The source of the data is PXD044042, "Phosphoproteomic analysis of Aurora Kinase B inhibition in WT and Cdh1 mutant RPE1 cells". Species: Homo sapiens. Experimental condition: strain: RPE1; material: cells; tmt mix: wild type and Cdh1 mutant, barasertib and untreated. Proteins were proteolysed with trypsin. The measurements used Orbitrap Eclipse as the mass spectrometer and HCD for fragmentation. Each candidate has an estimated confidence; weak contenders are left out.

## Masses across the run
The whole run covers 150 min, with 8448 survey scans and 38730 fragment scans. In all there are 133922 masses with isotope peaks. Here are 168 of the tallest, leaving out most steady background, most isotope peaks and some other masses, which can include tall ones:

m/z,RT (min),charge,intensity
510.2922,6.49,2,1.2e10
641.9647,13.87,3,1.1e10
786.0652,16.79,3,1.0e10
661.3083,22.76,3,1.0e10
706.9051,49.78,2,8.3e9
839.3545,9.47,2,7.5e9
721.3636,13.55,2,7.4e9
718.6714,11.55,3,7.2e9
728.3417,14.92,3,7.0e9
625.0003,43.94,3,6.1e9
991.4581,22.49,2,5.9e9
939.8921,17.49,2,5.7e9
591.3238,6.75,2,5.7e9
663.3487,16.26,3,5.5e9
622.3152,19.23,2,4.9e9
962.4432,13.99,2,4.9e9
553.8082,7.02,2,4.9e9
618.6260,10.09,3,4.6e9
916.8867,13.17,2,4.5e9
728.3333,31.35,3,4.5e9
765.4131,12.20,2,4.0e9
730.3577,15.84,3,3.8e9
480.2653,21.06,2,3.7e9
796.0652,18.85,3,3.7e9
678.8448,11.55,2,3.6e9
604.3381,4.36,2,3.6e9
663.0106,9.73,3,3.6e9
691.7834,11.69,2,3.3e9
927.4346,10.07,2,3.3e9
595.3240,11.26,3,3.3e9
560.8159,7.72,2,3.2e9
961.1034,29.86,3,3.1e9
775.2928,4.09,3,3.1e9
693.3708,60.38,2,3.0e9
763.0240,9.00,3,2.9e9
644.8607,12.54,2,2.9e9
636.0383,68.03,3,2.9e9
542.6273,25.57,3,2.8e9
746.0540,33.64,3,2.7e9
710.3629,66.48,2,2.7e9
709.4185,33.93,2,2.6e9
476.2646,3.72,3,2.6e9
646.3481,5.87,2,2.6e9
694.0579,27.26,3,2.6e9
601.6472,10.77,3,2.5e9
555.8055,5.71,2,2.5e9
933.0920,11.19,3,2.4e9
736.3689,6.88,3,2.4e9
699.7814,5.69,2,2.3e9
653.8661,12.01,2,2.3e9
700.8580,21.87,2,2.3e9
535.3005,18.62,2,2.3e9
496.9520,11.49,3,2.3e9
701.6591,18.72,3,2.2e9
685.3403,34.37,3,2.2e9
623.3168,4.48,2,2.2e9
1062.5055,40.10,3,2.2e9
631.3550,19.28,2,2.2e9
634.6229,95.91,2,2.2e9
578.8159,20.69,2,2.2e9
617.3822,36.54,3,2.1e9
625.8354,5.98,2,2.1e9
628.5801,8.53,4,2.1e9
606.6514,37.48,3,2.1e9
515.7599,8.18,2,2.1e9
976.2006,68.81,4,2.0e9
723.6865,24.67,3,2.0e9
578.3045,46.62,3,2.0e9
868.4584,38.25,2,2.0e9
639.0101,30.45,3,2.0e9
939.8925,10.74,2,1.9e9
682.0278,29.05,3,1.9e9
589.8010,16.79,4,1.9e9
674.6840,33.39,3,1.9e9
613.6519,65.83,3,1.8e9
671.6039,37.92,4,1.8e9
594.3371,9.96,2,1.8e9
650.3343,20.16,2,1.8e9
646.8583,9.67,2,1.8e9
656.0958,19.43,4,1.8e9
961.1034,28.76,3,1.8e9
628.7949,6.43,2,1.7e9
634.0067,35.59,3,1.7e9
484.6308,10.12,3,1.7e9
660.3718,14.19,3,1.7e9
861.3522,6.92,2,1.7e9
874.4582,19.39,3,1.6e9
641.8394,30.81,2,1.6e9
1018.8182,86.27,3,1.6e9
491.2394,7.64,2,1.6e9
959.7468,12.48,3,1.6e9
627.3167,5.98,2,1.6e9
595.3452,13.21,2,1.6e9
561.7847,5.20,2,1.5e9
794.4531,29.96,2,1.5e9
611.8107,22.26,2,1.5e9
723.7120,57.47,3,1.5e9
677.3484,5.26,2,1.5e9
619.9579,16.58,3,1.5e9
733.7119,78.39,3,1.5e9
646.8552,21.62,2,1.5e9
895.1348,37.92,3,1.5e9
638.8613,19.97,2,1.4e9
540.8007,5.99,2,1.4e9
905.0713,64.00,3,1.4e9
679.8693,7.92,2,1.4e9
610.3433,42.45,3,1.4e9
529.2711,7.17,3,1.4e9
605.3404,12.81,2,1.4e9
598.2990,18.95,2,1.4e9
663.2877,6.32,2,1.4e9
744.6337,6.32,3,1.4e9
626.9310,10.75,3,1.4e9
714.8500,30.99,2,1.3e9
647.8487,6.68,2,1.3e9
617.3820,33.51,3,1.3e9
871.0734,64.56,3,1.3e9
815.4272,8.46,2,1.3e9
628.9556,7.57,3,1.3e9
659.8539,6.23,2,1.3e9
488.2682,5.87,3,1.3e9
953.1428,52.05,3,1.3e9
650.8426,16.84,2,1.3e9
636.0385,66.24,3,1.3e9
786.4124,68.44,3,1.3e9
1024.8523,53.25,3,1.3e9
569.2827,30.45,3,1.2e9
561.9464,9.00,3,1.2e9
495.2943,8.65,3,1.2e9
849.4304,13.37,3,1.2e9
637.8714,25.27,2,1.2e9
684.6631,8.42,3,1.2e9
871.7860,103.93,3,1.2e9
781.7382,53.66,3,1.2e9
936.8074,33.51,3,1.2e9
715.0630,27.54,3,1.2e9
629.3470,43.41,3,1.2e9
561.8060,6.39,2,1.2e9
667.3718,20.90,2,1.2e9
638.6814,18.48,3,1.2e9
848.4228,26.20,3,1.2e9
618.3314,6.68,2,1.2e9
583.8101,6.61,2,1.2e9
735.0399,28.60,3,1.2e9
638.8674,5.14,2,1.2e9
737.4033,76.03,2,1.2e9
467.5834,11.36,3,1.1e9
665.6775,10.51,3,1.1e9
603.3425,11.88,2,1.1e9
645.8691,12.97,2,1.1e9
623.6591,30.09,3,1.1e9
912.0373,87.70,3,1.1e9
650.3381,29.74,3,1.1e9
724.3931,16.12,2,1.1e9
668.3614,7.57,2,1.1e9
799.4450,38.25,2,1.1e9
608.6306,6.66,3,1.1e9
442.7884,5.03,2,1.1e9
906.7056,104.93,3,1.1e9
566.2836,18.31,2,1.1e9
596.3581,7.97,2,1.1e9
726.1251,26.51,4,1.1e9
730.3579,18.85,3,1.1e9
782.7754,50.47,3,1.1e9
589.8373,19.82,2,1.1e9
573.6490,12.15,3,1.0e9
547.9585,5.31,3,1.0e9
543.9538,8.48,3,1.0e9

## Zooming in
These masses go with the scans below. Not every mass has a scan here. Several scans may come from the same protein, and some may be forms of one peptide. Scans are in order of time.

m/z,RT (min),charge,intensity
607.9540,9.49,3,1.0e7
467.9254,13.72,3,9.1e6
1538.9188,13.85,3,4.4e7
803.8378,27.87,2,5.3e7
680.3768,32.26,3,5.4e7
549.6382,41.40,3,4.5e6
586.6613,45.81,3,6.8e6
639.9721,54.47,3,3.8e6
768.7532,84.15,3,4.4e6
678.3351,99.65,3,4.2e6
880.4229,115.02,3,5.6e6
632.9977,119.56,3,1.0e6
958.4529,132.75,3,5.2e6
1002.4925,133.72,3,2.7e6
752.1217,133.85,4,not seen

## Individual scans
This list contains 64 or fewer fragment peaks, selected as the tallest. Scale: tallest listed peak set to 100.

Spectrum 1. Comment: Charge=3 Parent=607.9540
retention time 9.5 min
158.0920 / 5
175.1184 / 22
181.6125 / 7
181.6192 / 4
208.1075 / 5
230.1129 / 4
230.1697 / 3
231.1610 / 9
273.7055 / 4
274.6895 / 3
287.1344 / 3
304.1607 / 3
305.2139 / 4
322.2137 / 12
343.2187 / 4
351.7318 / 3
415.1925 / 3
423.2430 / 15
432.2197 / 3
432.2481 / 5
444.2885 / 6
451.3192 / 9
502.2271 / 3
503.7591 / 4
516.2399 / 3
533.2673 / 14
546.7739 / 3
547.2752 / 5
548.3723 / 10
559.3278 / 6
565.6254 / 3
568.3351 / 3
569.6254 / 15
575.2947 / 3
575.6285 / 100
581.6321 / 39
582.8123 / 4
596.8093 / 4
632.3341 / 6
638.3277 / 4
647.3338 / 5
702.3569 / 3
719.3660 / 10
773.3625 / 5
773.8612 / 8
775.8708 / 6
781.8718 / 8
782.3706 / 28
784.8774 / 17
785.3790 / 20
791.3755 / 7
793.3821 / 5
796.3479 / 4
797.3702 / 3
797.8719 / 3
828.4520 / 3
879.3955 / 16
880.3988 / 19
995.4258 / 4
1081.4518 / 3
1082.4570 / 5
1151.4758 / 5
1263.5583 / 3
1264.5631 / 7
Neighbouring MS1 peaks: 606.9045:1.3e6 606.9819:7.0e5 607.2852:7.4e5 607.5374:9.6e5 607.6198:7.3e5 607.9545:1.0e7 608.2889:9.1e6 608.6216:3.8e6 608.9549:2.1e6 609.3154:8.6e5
Top candidate: [+304.2071]-RLS[+79.9663]SDC[+57.0215]SVTQER, probability 98%
Source protein: Serine/threonine-protein kinase Nek4 (NEK4, P51957)
Peak labels:
y1 +R	175.12
y2 +E	304.16
y3 +Q	432.22
y4 +T	533.27
y5 +V	632.33
y6 +S	719.37
y7 +C[+57.0215]	879.40
y9 +SD	1081.45
b1++ +[+304.2071]-R	231.16
y1-NH3	158.09
y2-NH3	287.13
y3-NH3	415.19
y4-NH3	516.24
y11-H3PO4	1263.56
b3-H3PO4++	322.21
b5-H3PO4++	423.24
b7-H3PO4++	546.77
p-H3PO4+++	575.29
tag ion	305.21

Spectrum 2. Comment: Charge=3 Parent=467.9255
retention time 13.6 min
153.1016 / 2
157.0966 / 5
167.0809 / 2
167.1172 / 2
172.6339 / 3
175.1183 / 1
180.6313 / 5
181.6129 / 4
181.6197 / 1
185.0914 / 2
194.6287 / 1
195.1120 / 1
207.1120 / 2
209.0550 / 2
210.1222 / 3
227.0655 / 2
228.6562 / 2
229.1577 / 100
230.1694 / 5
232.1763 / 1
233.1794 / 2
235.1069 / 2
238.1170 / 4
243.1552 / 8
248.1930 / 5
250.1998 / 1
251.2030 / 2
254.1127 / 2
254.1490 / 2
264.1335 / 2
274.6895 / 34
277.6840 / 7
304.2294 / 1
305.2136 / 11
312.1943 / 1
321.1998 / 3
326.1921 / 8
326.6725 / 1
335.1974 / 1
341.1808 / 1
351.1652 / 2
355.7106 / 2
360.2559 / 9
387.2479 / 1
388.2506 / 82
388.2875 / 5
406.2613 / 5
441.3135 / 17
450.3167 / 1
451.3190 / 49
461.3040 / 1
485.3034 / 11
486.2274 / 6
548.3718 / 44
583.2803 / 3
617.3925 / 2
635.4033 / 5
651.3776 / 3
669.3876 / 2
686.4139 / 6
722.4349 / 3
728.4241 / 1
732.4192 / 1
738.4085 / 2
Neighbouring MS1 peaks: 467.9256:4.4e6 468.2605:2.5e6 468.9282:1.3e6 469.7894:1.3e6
Top candidate: [+304.2071]-T[+79.9663]PPSSPK[+304.2071], probability 99%
Source protein: AP2-associated protein kinase 1 (AAK1, Q2M2I8) (or a close relative)
Peak labels:
y1 +K[+304.2071]	451.32
y2 +P	548.37
y2++	274.69
y3 +S	635.40
y4 +S	722.43
b1 +[+304.2071]-T[+79.9663]	486.23
b2 +P	583.28
y3-H2O	617.39
b2-H3PO4	485.30
b4-H3PO4	669.39
tag ion	305.21

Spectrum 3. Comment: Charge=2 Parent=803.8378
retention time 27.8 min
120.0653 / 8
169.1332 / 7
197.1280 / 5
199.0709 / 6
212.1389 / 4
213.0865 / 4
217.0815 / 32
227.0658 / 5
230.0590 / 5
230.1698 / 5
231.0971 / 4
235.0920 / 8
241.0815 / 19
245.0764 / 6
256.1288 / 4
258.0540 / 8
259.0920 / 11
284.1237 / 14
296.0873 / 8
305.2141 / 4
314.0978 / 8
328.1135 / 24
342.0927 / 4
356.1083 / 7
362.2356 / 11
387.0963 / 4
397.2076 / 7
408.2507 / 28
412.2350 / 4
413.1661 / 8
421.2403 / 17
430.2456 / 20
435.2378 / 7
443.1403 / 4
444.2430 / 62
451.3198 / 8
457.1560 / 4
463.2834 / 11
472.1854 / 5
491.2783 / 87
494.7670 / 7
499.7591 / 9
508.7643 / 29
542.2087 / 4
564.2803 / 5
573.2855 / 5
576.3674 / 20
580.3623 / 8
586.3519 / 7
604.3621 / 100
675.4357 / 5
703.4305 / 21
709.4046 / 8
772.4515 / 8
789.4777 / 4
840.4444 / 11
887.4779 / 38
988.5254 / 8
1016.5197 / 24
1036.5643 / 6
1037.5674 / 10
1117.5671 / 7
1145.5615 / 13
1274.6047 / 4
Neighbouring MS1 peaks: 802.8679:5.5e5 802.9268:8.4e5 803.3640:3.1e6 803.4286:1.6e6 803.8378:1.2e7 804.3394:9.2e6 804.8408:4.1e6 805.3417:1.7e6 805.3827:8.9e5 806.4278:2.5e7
Top candidate: [+304.2071]-GELVS[+79.9663]DEEEDT, probability 99%
Source protein: TBC1 domain family member 2B (TBC1D2B, Q9UPU7)
Peak labels:
y1 +T	120.07
y2 +D	235.09
b1 +[+304.2071]-G	362.24
b2 +E	491.28
b3 +L	604.36
b4 +V	703.43
y2-H2O	217.08
b3-H2O	586.35
b5-H3PO4	772.45
b6-H3PO4	887.48
b7-H3PO4	1016.52
b8-H3PO4	1145.56
b9-H3PO4	1274.60
a2	463.28
a3	576.37
a4	675.44
internal DE-H2O	227.07
internal EE-CO	231.10
internal EE-H2O	241.08
internal DE	245.08
internal EE	259.09
tag ion	305.21

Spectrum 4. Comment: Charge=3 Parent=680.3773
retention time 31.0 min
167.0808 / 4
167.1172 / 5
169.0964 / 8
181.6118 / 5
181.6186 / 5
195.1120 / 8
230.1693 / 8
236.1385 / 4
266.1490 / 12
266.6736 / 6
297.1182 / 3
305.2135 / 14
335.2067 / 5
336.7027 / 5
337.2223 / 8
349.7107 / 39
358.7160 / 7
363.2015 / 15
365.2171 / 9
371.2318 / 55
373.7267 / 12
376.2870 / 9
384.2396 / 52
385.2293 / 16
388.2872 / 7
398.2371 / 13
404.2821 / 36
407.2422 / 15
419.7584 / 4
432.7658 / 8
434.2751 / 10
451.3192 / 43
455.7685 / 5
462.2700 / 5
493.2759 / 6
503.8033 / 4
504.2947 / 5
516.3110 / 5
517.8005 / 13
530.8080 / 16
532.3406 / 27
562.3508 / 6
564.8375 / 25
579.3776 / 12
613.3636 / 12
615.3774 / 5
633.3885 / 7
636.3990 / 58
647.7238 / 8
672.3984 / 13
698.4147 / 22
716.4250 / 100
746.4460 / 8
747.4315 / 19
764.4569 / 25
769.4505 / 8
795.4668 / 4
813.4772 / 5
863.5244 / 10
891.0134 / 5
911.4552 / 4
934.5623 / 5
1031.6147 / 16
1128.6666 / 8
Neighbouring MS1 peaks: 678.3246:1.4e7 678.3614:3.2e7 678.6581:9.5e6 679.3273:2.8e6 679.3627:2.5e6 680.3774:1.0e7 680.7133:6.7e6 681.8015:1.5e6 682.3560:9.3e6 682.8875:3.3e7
Top candidate: [+304.2071]-VQTT[+79.9663]PPPAVQGQK[+304.2071], probability 95%
Source protein: AP2-associated protein kinase 1 (AAK1, Q2M2I8)
Peak labels:
y1 +K[+304.2071]	451.32
y2 +Q	579.38
y3 +G	636.40
y4 +Q	764.46
y5 +V	863.52
y6 +A	934.56
y7 +P	1031.61
y7++	516.31
y8 +P	1128.67
y8++	564.84
y9++ +P	613.36
b1 +[+304.2071]-V	404.28
b2 +Q	532.34
b3 +T	633.39
b5 +T[+79.9663]P	911.46
y2-NH3	562.35
y4-H2O	746.45
y4-NH3	747.43
b3-H2O	615.38
b4-H3PO4	716.43
b5-H3PO4	813.48
a1	376.29
p-H3PO4+++	647.72
internal PP-CO	167.12
internal PA	169.10
internal PP	195.11
internal PPA	266.15
internal PPPA	363.20
internal PPAV	365.22
internal PPPAV	462.27
internal PPAVQ	493.28
tag ion	305.21

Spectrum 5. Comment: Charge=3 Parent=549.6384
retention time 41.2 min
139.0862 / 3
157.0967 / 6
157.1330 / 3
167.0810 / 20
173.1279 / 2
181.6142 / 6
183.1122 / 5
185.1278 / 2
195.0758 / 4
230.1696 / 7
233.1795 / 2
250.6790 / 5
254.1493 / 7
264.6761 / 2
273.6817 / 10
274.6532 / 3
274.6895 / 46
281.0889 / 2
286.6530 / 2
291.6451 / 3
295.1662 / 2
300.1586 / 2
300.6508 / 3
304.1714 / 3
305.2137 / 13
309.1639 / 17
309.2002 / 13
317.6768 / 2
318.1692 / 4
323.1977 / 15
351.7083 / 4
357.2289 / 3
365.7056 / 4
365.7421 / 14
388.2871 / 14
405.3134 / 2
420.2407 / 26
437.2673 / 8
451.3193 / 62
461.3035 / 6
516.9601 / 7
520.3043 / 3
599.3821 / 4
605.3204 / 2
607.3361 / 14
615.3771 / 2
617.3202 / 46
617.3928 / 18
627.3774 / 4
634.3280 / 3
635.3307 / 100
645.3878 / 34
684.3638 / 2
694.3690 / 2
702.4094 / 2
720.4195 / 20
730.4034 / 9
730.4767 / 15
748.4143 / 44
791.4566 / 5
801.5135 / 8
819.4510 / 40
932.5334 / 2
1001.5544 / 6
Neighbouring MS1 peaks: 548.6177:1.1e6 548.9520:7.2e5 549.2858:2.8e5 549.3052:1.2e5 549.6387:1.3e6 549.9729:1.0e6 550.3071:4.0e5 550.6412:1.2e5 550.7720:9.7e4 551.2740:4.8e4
Top candidate: [+304.2071]-DQSLALS[+79.9663]PK[+304.2071], probability 99%
Source protein: Serine/threonine-protein kinase Nek4 (NEK4, P51957)
Peak labels:
y1 +K[+304.2071]	451.32
y2++ +P	274.69
b1 +[+304.2071]-D	420.24
b3 +QS	635.33
b4 +L	748.41
b5 +A	819.45
b6 +L	932.53
y3-H3PO4	617.39
y3-H3PO4++	309.20
y4-H3PO4	730.48
y4-H3PO4++	365.74
y5-H3PO4	801.51
b3-H2O	617.32
b4-H2O	730.40
b7-H3PO4	1001.55
a2	520.30
a3	607.34
a4	720.42
a5	791.46
internal LA-CO	157.13
internal LA	185.13
internal LS[+79.9663]	281.09
tag ion	305.21

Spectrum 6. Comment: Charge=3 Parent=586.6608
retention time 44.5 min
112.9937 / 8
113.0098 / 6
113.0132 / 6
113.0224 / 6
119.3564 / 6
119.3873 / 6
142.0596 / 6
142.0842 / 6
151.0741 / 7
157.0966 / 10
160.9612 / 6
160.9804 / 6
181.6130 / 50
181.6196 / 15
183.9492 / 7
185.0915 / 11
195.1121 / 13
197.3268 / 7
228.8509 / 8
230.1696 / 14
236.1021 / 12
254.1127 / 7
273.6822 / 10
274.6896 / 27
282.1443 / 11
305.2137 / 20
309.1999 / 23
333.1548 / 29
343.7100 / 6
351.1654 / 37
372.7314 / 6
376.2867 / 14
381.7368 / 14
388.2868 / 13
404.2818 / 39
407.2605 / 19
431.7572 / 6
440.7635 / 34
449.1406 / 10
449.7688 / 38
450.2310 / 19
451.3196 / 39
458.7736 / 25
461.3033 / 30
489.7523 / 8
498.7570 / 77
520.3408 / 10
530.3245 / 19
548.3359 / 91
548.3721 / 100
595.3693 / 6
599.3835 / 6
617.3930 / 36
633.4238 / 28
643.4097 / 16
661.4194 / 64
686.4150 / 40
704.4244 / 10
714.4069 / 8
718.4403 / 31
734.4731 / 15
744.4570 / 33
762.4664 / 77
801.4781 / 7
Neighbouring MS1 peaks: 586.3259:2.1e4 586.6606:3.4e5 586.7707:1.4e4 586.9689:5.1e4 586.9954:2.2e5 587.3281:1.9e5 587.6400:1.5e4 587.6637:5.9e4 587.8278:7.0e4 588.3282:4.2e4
Against scan 2, the neutral mass is about 356.21 Da heavier. Shared peaks include that scan's y1, y2 and y2++.
Top candidate: [+304.2071]-VGSLTPPSS[+79.9663]PK[+304.2071], probability 98%
Source protein: AP2-associated protein kinase 1 (AAK1, Q2M2I8)
Peak labels:
y1 +K[+304.2071]	451.32
y2 +P	548.37
y2++	274.69
y5++ +PSS[+79.9663]	450.23
y6++ +P	498.76
b1 +[+304.2071]-V	404.28
b2 +G	461.30
b3 +S	548.34
b4 +L	661.42
b5 +T	762.47
y3-H3PO4	617.39
y3-H3PO4++	309.20
y4-H3PO4	704.42
y5-H3PO4	801.48
y6-H3PO4++	449.77
y6-H2O++	489.75
b3-H2O	530.32
b4-H2O	643.41
b5-H2O	744.46
a1	376.29
a3	520.34
a4	633.42
a5	734.47
internal PS-CO	157.10
internal PS	185.09
internal PP	195.11
internal PPS	282.14
internal PPSS[+79.9663]	449.14
tag ion	305.21

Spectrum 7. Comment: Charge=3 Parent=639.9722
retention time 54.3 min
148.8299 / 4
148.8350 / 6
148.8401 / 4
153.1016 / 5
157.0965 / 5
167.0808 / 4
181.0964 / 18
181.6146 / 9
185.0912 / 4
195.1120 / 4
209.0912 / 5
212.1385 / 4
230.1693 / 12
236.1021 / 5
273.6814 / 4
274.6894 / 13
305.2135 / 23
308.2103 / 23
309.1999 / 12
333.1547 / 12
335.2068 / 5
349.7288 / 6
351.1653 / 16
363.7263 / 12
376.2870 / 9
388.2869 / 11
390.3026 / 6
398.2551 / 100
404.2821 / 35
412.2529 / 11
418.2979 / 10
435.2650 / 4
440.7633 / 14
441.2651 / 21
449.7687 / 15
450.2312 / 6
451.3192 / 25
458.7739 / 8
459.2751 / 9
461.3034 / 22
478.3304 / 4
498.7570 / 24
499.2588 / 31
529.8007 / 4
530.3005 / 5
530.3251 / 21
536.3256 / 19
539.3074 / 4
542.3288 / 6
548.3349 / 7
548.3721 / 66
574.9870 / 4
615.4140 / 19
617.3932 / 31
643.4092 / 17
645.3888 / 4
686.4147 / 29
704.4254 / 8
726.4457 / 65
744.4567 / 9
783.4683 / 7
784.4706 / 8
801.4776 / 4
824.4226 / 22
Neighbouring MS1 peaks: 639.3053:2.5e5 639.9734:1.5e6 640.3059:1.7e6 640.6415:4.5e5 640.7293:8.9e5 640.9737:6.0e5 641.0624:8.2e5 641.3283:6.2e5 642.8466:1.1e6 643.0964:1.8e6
Against scan 6, this peptide measures about 159.93 Da heavier. The peaks in common include scan 6's b1, b2, y1, y2, y2++, y5++ and y6++.
Top candidate: [+304.2071]-VGS[+79.9663]LT[+79.9663]PPSS[+79.9663]PK[+304.2071], probability 98%
Source protein: AP2-associated protein kinase 1 (AAK1, Q2M2I8)
Peak labels:
y1 +K[+304.2071]	451.32
y2 +P	548.37
y2++	274.69
y5++ +PSS[+79.9663]	450.23
y6++ +P	498.76
b1 +[+304.2071]-V	404.28
b2 +G	461.30
y3-H3PO4	617.39
y3-H3PO4++	309.20
y4-H3PO4	704.43
y5-H3PO4	801.48
y6-H3PO4++	449.77
b3-H3PO4	530.33
b4-H3PO4	643.41
b5-H3PO4	824.42
a1	376.29
tag ion	305.21

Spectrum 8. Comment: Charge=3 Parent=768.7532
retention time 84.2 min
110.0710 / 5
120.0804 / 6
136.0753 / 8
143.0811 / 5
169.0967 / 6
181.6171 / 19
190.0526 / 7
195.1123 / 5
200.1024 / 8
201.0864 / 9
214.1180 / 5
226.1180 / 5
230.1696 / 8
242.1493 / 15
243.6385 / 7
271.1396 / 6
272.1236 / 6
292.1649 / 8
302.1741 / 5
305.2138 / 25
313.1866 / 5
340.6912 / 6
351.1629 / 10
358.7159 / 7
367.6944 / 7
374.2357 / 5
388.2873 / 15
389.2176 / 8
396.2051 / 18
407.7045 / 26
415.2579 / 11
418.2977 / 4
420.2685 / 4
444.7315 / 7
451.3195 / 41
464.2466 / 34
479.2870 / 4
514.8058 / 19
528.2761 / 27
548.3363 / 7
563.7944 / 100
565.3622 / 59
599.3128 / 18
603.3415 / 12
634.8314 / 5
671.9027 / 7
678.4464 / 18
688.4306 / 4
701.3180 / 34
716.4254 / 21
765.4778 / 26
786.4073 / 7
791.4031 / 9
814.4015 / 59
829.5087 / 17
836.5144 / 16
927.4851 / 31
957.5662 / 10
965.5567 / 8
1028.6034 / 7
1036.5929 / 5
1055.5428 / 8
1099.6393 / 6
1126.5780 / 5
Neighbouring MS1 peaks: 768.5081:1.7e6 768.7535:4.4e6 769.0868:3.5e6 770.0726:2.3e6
Top candidate: [+304.2071]-S[+79.9663]TQLLQAAAAEASLNK[+304.2071], probability 90%; or [+304.2071]-ST[+79.9663]QLLQAAAAEASLNK[+304.2071], probability 5%
Source protein: AP2-associated protein kinase 1 (AAK1, Q2M2I8)
Peak labels (top candidate):
y1 +K[+304.2071]	451.32
y2 +N	565.36
y3 +L	678.45
y4 +S	765.48
y5 +A	836.51
y6 +E	965.56
y7 +A	1036.59
b3 +[+304.2071]-S[+79.9663]TQ	701.32
b4 +L	814.40
b5 +L	927.49
b6 +Q	1055.54
b7 +A	1126.58
y2-NH3	548.34
y4-H2O++	374.24
b3-H3PO4	603.34
b4-H3PO4	716.43
b5-H3PO4	829.51
b6-H3PO4	957.57
b7-H3PO4	1028.60
b8-H3PO4	1099.64
a4	786.41
internal AA	143.08
internal QA	200.10
internal AE	201.09
internal AAA	214.12
internal QL	242.15
internal QAA	271.14
internal AAE	272.12
internal LQA	313.19
tag ion	305.21

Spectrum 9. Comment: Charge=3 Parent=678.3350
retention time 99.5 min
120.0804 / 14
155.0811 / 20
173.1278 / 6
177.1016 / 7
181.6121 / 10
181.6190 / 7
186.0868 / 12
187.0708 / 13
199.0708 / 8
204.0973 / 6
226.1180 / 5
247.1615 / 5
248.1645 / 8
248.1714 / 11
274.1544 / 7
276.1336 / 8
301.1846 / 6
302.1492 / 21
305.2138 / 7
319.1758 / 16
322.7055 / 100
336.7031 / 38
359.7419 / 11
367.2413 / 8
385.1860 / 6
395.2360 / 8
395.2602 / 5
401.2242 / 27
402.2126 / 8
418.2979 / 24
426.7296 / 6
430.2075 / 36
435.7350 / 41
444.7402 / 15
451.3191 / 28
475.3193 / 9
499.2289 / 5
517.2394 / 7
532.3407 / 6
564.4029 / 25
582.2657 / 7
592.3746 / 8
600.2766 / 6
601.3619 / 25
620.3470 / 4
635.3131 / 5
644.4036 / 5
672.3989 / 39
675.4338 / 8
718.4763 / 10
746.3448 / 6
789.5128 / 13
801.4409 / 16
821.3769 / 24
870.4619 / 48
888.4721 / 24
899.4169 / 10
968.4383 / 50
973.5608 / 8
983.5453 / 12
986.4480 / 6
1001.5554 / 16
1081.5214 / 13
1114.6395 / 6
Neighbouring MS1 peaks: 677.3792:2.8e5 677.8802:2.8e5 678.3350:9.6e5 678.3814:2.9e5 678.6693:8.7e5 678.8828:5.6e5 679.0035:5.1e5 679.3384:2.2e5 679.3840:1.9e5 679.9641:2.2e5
Top candidate: [+304.2071]-LGGS[+79.9663]AESLIPGFQSTQG, probability 99%
Source protein: AP2-associated protein kinase 1 (AAK1, Q2M2I8)
Peak labels:
y2 +QG	204.10
y8	821.38
b1 +[+304.2071]-L	418.30
b2 +G	475.32
b3 +G	532.34
b6 +S[+79.9663]AE	899.42
b7 +S	986.45
y2-H2O	186.09
y2-NH3	187.07
b4-H3PO4	601.36
b5-H3PO4	672.40
b6-H3PO4	801.44
b7-H3PO4	888.47
b7-H2O	968.44
b8-H3PO4	1001.56
b8-H2O	1081.52
b9-H3PO4	1114.64
internal PGF	302.15
internal PGFQ	430.21
internal PGFQS	517.24
imm(F)	120.08
tag ion	305.21

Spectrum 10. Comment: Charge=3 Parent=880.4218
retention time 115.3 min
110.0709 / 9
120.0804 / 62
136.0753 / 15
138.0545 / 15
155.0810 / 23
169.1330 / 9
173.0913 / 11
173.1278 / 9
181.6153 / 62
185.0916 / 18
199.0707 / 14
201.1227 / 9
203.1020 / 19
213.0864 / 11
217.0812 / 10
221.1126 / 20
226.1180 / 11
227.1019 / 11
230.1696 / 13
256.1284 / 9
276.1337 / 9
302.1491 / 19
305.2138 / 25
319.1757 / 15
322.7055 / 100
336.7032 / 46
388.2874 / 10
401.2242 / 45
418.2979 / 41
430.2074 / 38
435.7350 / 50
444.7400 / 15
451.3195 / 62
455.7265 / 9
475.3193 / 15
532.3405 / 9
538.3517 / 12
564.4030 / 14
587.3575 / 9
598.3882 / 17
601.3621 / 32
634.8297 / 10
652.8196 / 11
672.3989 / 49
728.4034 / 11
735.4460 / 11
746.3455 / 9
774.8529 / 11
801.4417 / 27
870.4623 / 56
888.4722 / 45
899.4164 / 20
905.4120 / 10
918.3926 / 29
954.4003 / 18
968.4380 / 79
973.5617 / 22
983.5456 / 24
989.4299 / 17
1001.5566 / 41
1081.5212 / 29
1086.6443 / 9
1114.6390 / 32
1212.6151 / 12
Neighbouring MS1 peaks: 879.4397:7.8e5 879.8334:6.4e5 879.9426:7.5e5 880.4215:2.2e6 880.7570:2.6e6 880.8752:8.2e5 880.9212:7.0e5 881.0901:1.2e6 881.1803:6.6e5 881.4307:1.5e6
Compared with scan 9, this peptide measures about 606.26 Da heavier. The peaks in common include scan 9's b1, b2, b3 and b6.
Top candidate: [+304.2071]-LGGS[+79.9663]AESLIPGFQSTQGDAFATT, probability 90%
Source protein: AP2-associated protein kinase 1 (AAK1, Q2M2I8)
Peak labels:
y2 +TT	221.11
b1 +[+304.2071]-L	418.30
b2 +G	475.32
b3 +G	532.34
b6 +S[+79.9663]AE	899.42
b9 +SLI	1212.62
y2-H2O	203.10
b4-H3PO4	601.36
b5-H3PO4	672.40
b6-H3PO4	801.44
b7-H3PO4	888.47
b7-H2O	968.44
b8-H3PO4	1001.56
b8-H2O	1081.52
b9-H3PO4	1114.64
internal PGF	302.15
internal PGFQ	430.21
imm(F)	120.08
tag ion	305.21

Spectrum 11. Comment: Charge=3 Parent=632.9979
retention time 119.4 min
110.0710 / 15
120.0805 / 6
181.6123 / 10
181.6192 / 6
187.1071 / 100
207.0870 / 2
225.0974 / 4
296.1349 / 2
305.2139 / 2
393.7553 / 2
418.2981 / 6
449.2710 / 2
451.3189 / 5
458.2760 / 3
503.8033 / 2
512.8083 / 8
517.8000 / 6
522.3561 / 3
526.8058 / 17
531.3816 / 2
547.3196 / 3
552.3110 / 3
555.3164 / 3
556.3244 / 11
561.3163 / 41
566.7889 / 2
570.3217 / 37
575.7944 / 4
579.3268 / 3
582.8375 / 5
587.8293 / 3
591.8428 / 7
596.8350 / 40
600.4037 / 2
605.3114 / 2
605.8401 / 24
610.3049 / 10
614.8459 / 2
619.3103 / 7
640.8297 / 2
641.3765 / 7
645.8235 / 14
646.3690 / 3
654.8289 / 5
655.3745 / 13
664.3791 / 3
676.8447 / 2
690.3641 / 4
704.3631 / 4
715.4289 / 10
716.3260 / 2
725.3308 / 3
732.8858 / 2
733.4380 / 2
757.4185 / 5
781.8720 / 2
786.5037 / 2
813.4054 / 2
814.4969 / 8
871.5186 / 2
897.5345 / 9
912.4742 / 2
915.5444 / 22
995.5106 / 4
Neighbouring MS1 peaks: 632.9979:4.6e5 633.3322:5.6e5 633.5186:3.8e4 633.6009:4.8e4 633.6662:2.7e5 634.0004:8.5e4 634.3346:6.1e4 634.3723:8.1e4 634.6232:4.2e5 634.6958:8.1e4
Top candidate: [+304.2071]-ILS[+79.9663]DVTHSAVFGVPA, probability 99%
Source protein: AP2-associated protein kinase 1 (AAK1, Q2M2I8)
Peak labels:
y2 +PA	187.11
b1 +[+304.2071]-I	418.30
b2 +L	531.38
b4 +S[+79.9663]D	813.41
b5 +V	912.47
b7++ +TH	575.79
b8++ +S	619.31
b9++ +A	654.83
b10++ +V	704.36
b3-H3PO4	600.40
b4-H3PO4	715.43
b5-H3PO4	814.50
b6-H3PO4	915.54
b6-H2O	995.51
b7-H3PO4++	526.81
b7-H2O++	566.79
b8-H3PO4++	570.32
b8-H2O++	610.30
b9-H3PO4++	605.84
b9-H2O++	645.82
b10-H3PO4++	655.37
b12-H3PO4++	757.42
internal HS-H2O	207.09
internal HS	225.10
internal HSA	296.13
imm(H)	110.07
imm(F)	120.08
tag ion	305.21

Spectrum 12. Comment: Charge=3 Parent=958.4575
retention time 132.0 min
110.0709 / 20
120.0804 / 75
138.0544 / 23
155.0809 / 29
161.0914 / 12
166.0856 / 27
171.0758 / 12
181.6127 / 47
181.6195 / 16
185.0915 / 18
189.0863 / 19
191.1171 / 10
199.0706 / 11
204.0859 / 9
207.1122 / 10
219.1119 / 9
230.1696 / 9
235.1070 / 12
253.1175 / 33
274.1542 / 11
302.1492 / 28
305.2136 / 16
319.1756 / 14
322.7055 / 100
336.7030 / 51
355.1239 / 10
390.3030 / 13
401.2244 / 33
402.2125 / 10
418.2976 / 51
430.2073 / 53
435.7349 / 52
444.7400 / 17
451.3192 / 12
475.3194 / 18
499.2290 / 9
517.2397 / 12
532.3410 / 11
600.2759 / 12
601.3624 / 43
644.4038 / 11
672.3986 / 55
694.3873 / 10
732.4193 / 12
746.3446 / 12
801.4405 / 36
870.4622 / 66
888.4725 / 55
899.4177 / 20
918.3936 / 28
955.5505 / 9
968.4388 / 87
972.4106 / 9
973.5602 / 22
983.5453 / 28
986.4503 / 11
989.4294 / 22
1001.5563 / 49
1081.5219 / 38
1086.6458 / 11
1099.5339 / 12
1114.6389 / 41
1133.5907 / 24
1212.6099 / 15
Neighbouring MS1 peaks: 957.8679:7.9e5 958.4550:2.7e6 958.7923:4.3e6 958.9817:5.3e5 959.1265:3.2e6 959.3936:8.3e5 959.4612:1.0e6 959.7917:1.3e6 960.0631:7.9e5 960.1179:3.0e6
Relative to scan 10, this peptide measures about 234.11 Da heavier. The peaks in common include that scan's b1, b2, b3, b6 and b9.
Top candidate: [+304.2071]-LGGS[+79.9663]AESLIPGFQSTQGDAFATTSF, probability 90%
Source protein: AP2-associated protein kinase 1 (AAK1, Q2M2I8)
Peak labels:
y1 +F	166.09
y2 +S	253.12
b1 +[+304.2071]-L	418.30
b2 +G	475.32
b3 +G	532.34
b6 +S[+79.9663]AE	899.42
b7 +S	986.45
b8 +L	1099.53
b9 +I	1212.61
y2-H2O	235.11
b4-H3PO4	601.36
b5-H3PO4	672.40
b6-H3PO4	801.44
b7-H3PO4	888.47
b7-H2O	968.44
b8-H3PO4	1001.56
b8-H2O	1081.52
b9-H3PO4	1114.64
a1	390.30
internal PG	155.08
internal ST-CO	161.09
internal ST-H2O	171.08
internal ST	189.09
internal AF-CO	191.12
internal AF	219.11
internal PGF	302.15
internal PGFQ	430.21
internal PGFQS	517.24
imm(F)	120.08
tag ion	305.21

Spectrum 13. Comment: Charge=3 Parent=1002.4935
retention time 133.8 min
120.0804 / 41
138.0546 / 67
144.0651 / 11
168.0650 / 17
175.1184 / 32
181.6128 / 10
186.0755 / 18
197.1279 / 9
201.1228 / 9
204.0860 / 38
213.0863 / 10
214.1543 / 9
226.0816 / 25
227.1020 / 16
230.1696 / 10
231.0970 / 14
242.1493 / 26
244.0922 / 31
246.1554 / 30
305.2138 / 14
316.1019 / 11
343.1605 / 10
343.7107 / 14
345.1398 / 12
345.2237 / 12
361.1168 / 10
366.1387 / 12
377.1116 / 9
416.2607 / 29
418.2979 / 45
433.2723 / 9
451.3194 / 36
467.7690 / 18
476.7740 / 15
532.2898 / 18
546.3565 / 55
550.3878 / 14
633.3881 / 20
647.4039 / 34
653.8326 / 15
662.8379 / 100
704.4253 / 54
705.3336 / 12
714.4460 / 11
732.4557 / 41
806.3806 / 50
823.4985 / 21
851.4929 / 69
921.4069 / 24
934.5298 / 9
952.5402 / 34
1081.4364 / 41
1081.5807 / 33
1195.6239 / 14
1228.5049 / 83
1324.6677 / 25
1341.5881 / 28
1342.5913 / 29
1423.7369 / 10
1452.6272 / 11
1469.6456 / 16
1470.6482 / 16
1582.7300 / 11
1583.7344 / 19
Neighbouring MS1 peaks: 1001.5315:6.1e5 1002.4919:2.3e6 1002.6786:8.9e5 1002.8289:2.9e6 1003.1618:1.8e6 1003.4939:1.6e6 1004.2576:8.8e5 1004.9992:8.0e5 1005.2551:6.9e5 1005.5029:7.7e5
Top candidate: [+304.2071]-LQTGFTENEVLQIFC[+57.0215]DTC[+57.0215]EAVAR, probability 99%
Source protein: AP2-associated protein kinase 1 (AAK1, Q2M2I8)
Peak labels:
y1 +R	175.12
y2 +A	246.16
y3 +V	345.22
y4 +A	416.26
y6 +C[+57.0215]E	705.33
y7 +T	806.38
y8 +D	921.41
y9 +C[+57.0215]	1081.44
y10 +F	1228.50
y11 +I	1341.59
y12 +Q	1469.65
y13 +L	1582.73
b1 +[+304.2071]-L	418.30
b2 +Q	546.36
b3 +T	647.40
b4 +G	704.43
b5 +F	851.49
b6 +T	952.54
b7 +E	1081.58
b8 +N	1195.62
b9 +E	1324.67
b10 +V	1423.74
y12-NH3	1452.63
b6-H2O	934.53
a5	823.50
internal TE-H2O	213.09
internal LQ-CO	214.15
internal EN-H2O	226.08
internal TE	231.10
internal LQ	242.15
internal EN	244.09
internal NEV	343.16
internal TEN	345.14
internal C[+57.0215]EA	361.12
internal C[+57.0215]DT	377.11
imm(F)	120.08
tag ion	305.21
y11 M+1	1342.59
y12 M+1	1470.65
y13 M+1	1583.73

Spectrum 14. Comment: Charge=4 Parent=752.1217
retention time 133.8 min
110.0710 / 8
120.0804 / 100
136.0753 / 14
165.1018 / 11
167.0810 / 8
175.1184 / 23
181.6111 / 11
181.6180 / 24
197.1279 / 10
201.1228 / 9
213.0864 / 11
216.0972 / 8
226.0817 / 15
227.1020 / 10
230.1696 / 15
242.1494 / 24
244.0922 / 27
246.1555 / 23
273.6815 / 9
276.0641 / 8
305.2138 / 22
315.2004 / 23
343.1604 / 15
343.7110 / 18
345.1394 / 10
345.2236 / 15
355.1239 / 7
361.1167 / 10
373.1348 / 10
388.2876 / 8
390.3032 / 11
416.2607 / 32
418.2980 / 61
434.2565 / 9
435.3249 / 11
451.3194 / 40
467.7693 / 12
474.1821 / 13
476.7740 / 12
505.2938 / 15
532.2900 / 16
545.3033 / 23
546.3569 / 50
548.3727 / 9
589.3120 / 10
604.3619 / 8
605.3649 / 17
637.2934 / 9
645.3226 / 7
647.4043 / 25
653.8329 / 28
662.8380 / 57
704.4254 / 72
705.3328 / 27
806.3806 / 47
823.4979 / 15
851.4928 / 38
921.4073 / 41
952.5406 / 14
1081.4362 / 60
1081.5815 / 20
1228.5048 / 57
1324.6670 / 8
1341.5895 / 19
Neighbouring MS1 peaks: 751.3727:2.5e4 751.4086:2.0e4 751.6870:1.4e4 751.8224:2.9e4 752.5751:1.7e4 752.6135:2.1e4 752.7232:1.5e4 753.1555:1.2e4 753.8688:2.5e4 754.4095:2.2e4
The same neutral mass as scan 13, at another charge and at about the same time. Shared peaks include that scan's y3, y4, y6, y7, y8, y9, y10 and y11.
Top candidate: [+304.2071]-LQTGFTENEVLQIFC[+57.0215]DTC[+57.0215]EAVAR, probability 99%
Source protein: AP2-associated protein kinase 1 (AAK1, Q2M2I8)
Peak labels:
y1 +R	175.12
y2 +A	246.16
y3 +V	345.22
y4 +A	416.26
y5 +E	545.30
y6 +C[+57.0215]	705.33
y7 +T	806.38
y8 +D	921.41
y9 +C[+57.0215]	1081.44
y10 +F	1228.50
y11 +I	1341.59
b1 +[+304.2071]-L	418.30
b2 +Q	546.36
b3 +T	647.40
b4 +G	704.43
b5 +F	851.49
b6 +T	952.54
b7 +E	1081.58
b9 +NE	1324.67
a1	390.30
a5	823.50
internal EN-CO	216.10
internal EN-H2O	226.08
internal LQ	242.15
internal EN	244.09
internal C[+57.0215]D	276.06
internal NEV	343.16
internal TEN	345.14
internal ENE-H2O	355.12
internal C[+57.0215]EA	361.12
internal ENE	373.13
internal TENE	474.18
imm(F)	120.08
tag ion	305.21

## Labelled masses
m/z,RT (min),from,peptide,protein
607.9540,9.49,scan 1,[+304.2071]-RLS[+79.9663]SDC[+57.0215]SVTQER,NEK4
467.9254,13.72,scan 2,[+304.2071]-T[+79.9663]PPSSPK[+304.2071],AAK1 (or a close relative)
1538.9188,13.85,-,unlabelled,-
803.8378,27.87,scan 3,[+304.2071]-GELVS[+79.9663]DEEEDT,TBC1D2B
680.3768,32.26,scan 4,[+304.2071]-VQTT[+79.9663]PPPAVQGQK[+304.2071],AAK1
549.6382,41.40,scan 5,[+304.2071]-DQSLALS[+79.9663]PK[+304.2071],NEK4
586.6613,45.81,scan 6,[+304.2071]-VGSLTPPSS[+79.9663]PK[+304.2071],AAK1
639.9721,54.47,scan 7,[+304.2071]-VGS[+79.9663]LT[+79.9663]PPSS[+79.9663]PK[+304.2071],AAK1
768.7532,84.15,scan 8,[+304.2071]-S[+79.9663]TQLLQAAAAEASLNK[+304.2071] (site uncertain),AAK1
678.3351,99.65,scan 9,[+304.2071]-LGGS[+79.9663]AESLIPGFQSTQG,AAK1
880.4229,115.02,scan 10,[+304.2071]-LGGS[+79.9663]AESLIPGFQSTQGDAFATT,AAK1
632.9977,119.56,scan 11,[+304.2071]-ILS[+79.9663]DVTHSAVFGVPA,AAK1
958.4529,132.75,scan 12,[+304.2071]-LGGS[+79.9663]AESLIPGFQSTQGDAFATTSF,AAK1
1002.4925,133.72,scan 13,[+304.2071]-LQTGFTENEVLQIFC[+57.0215]DTC[+57.0215]EAVAR,AAK1
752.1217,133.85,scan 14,[+304.2071]-LQTGFTENEVLQIFC[+57.0215]DTC[+57.0215]EAVAR,AAK1

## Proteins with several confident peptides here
- Scans 1 and 5: 2 peptides of Serine/threonine-protein kinase Nek4 (NEK4, P51957). These scans cover residues 455-463 and 659-670 of its 841 residues.
- Scans 2, 4, 6, 7, 8, 9, 10, 11, 12, 13 and 14: 9 peptides of AP2-associated protein kinase 1 (AAK1, Q2M2I8). These scans cover residues 142-164, 603-626, 635-649, 652-667 and 728-752 of its 961 residues. 1 of the peptides could also come from a close relative.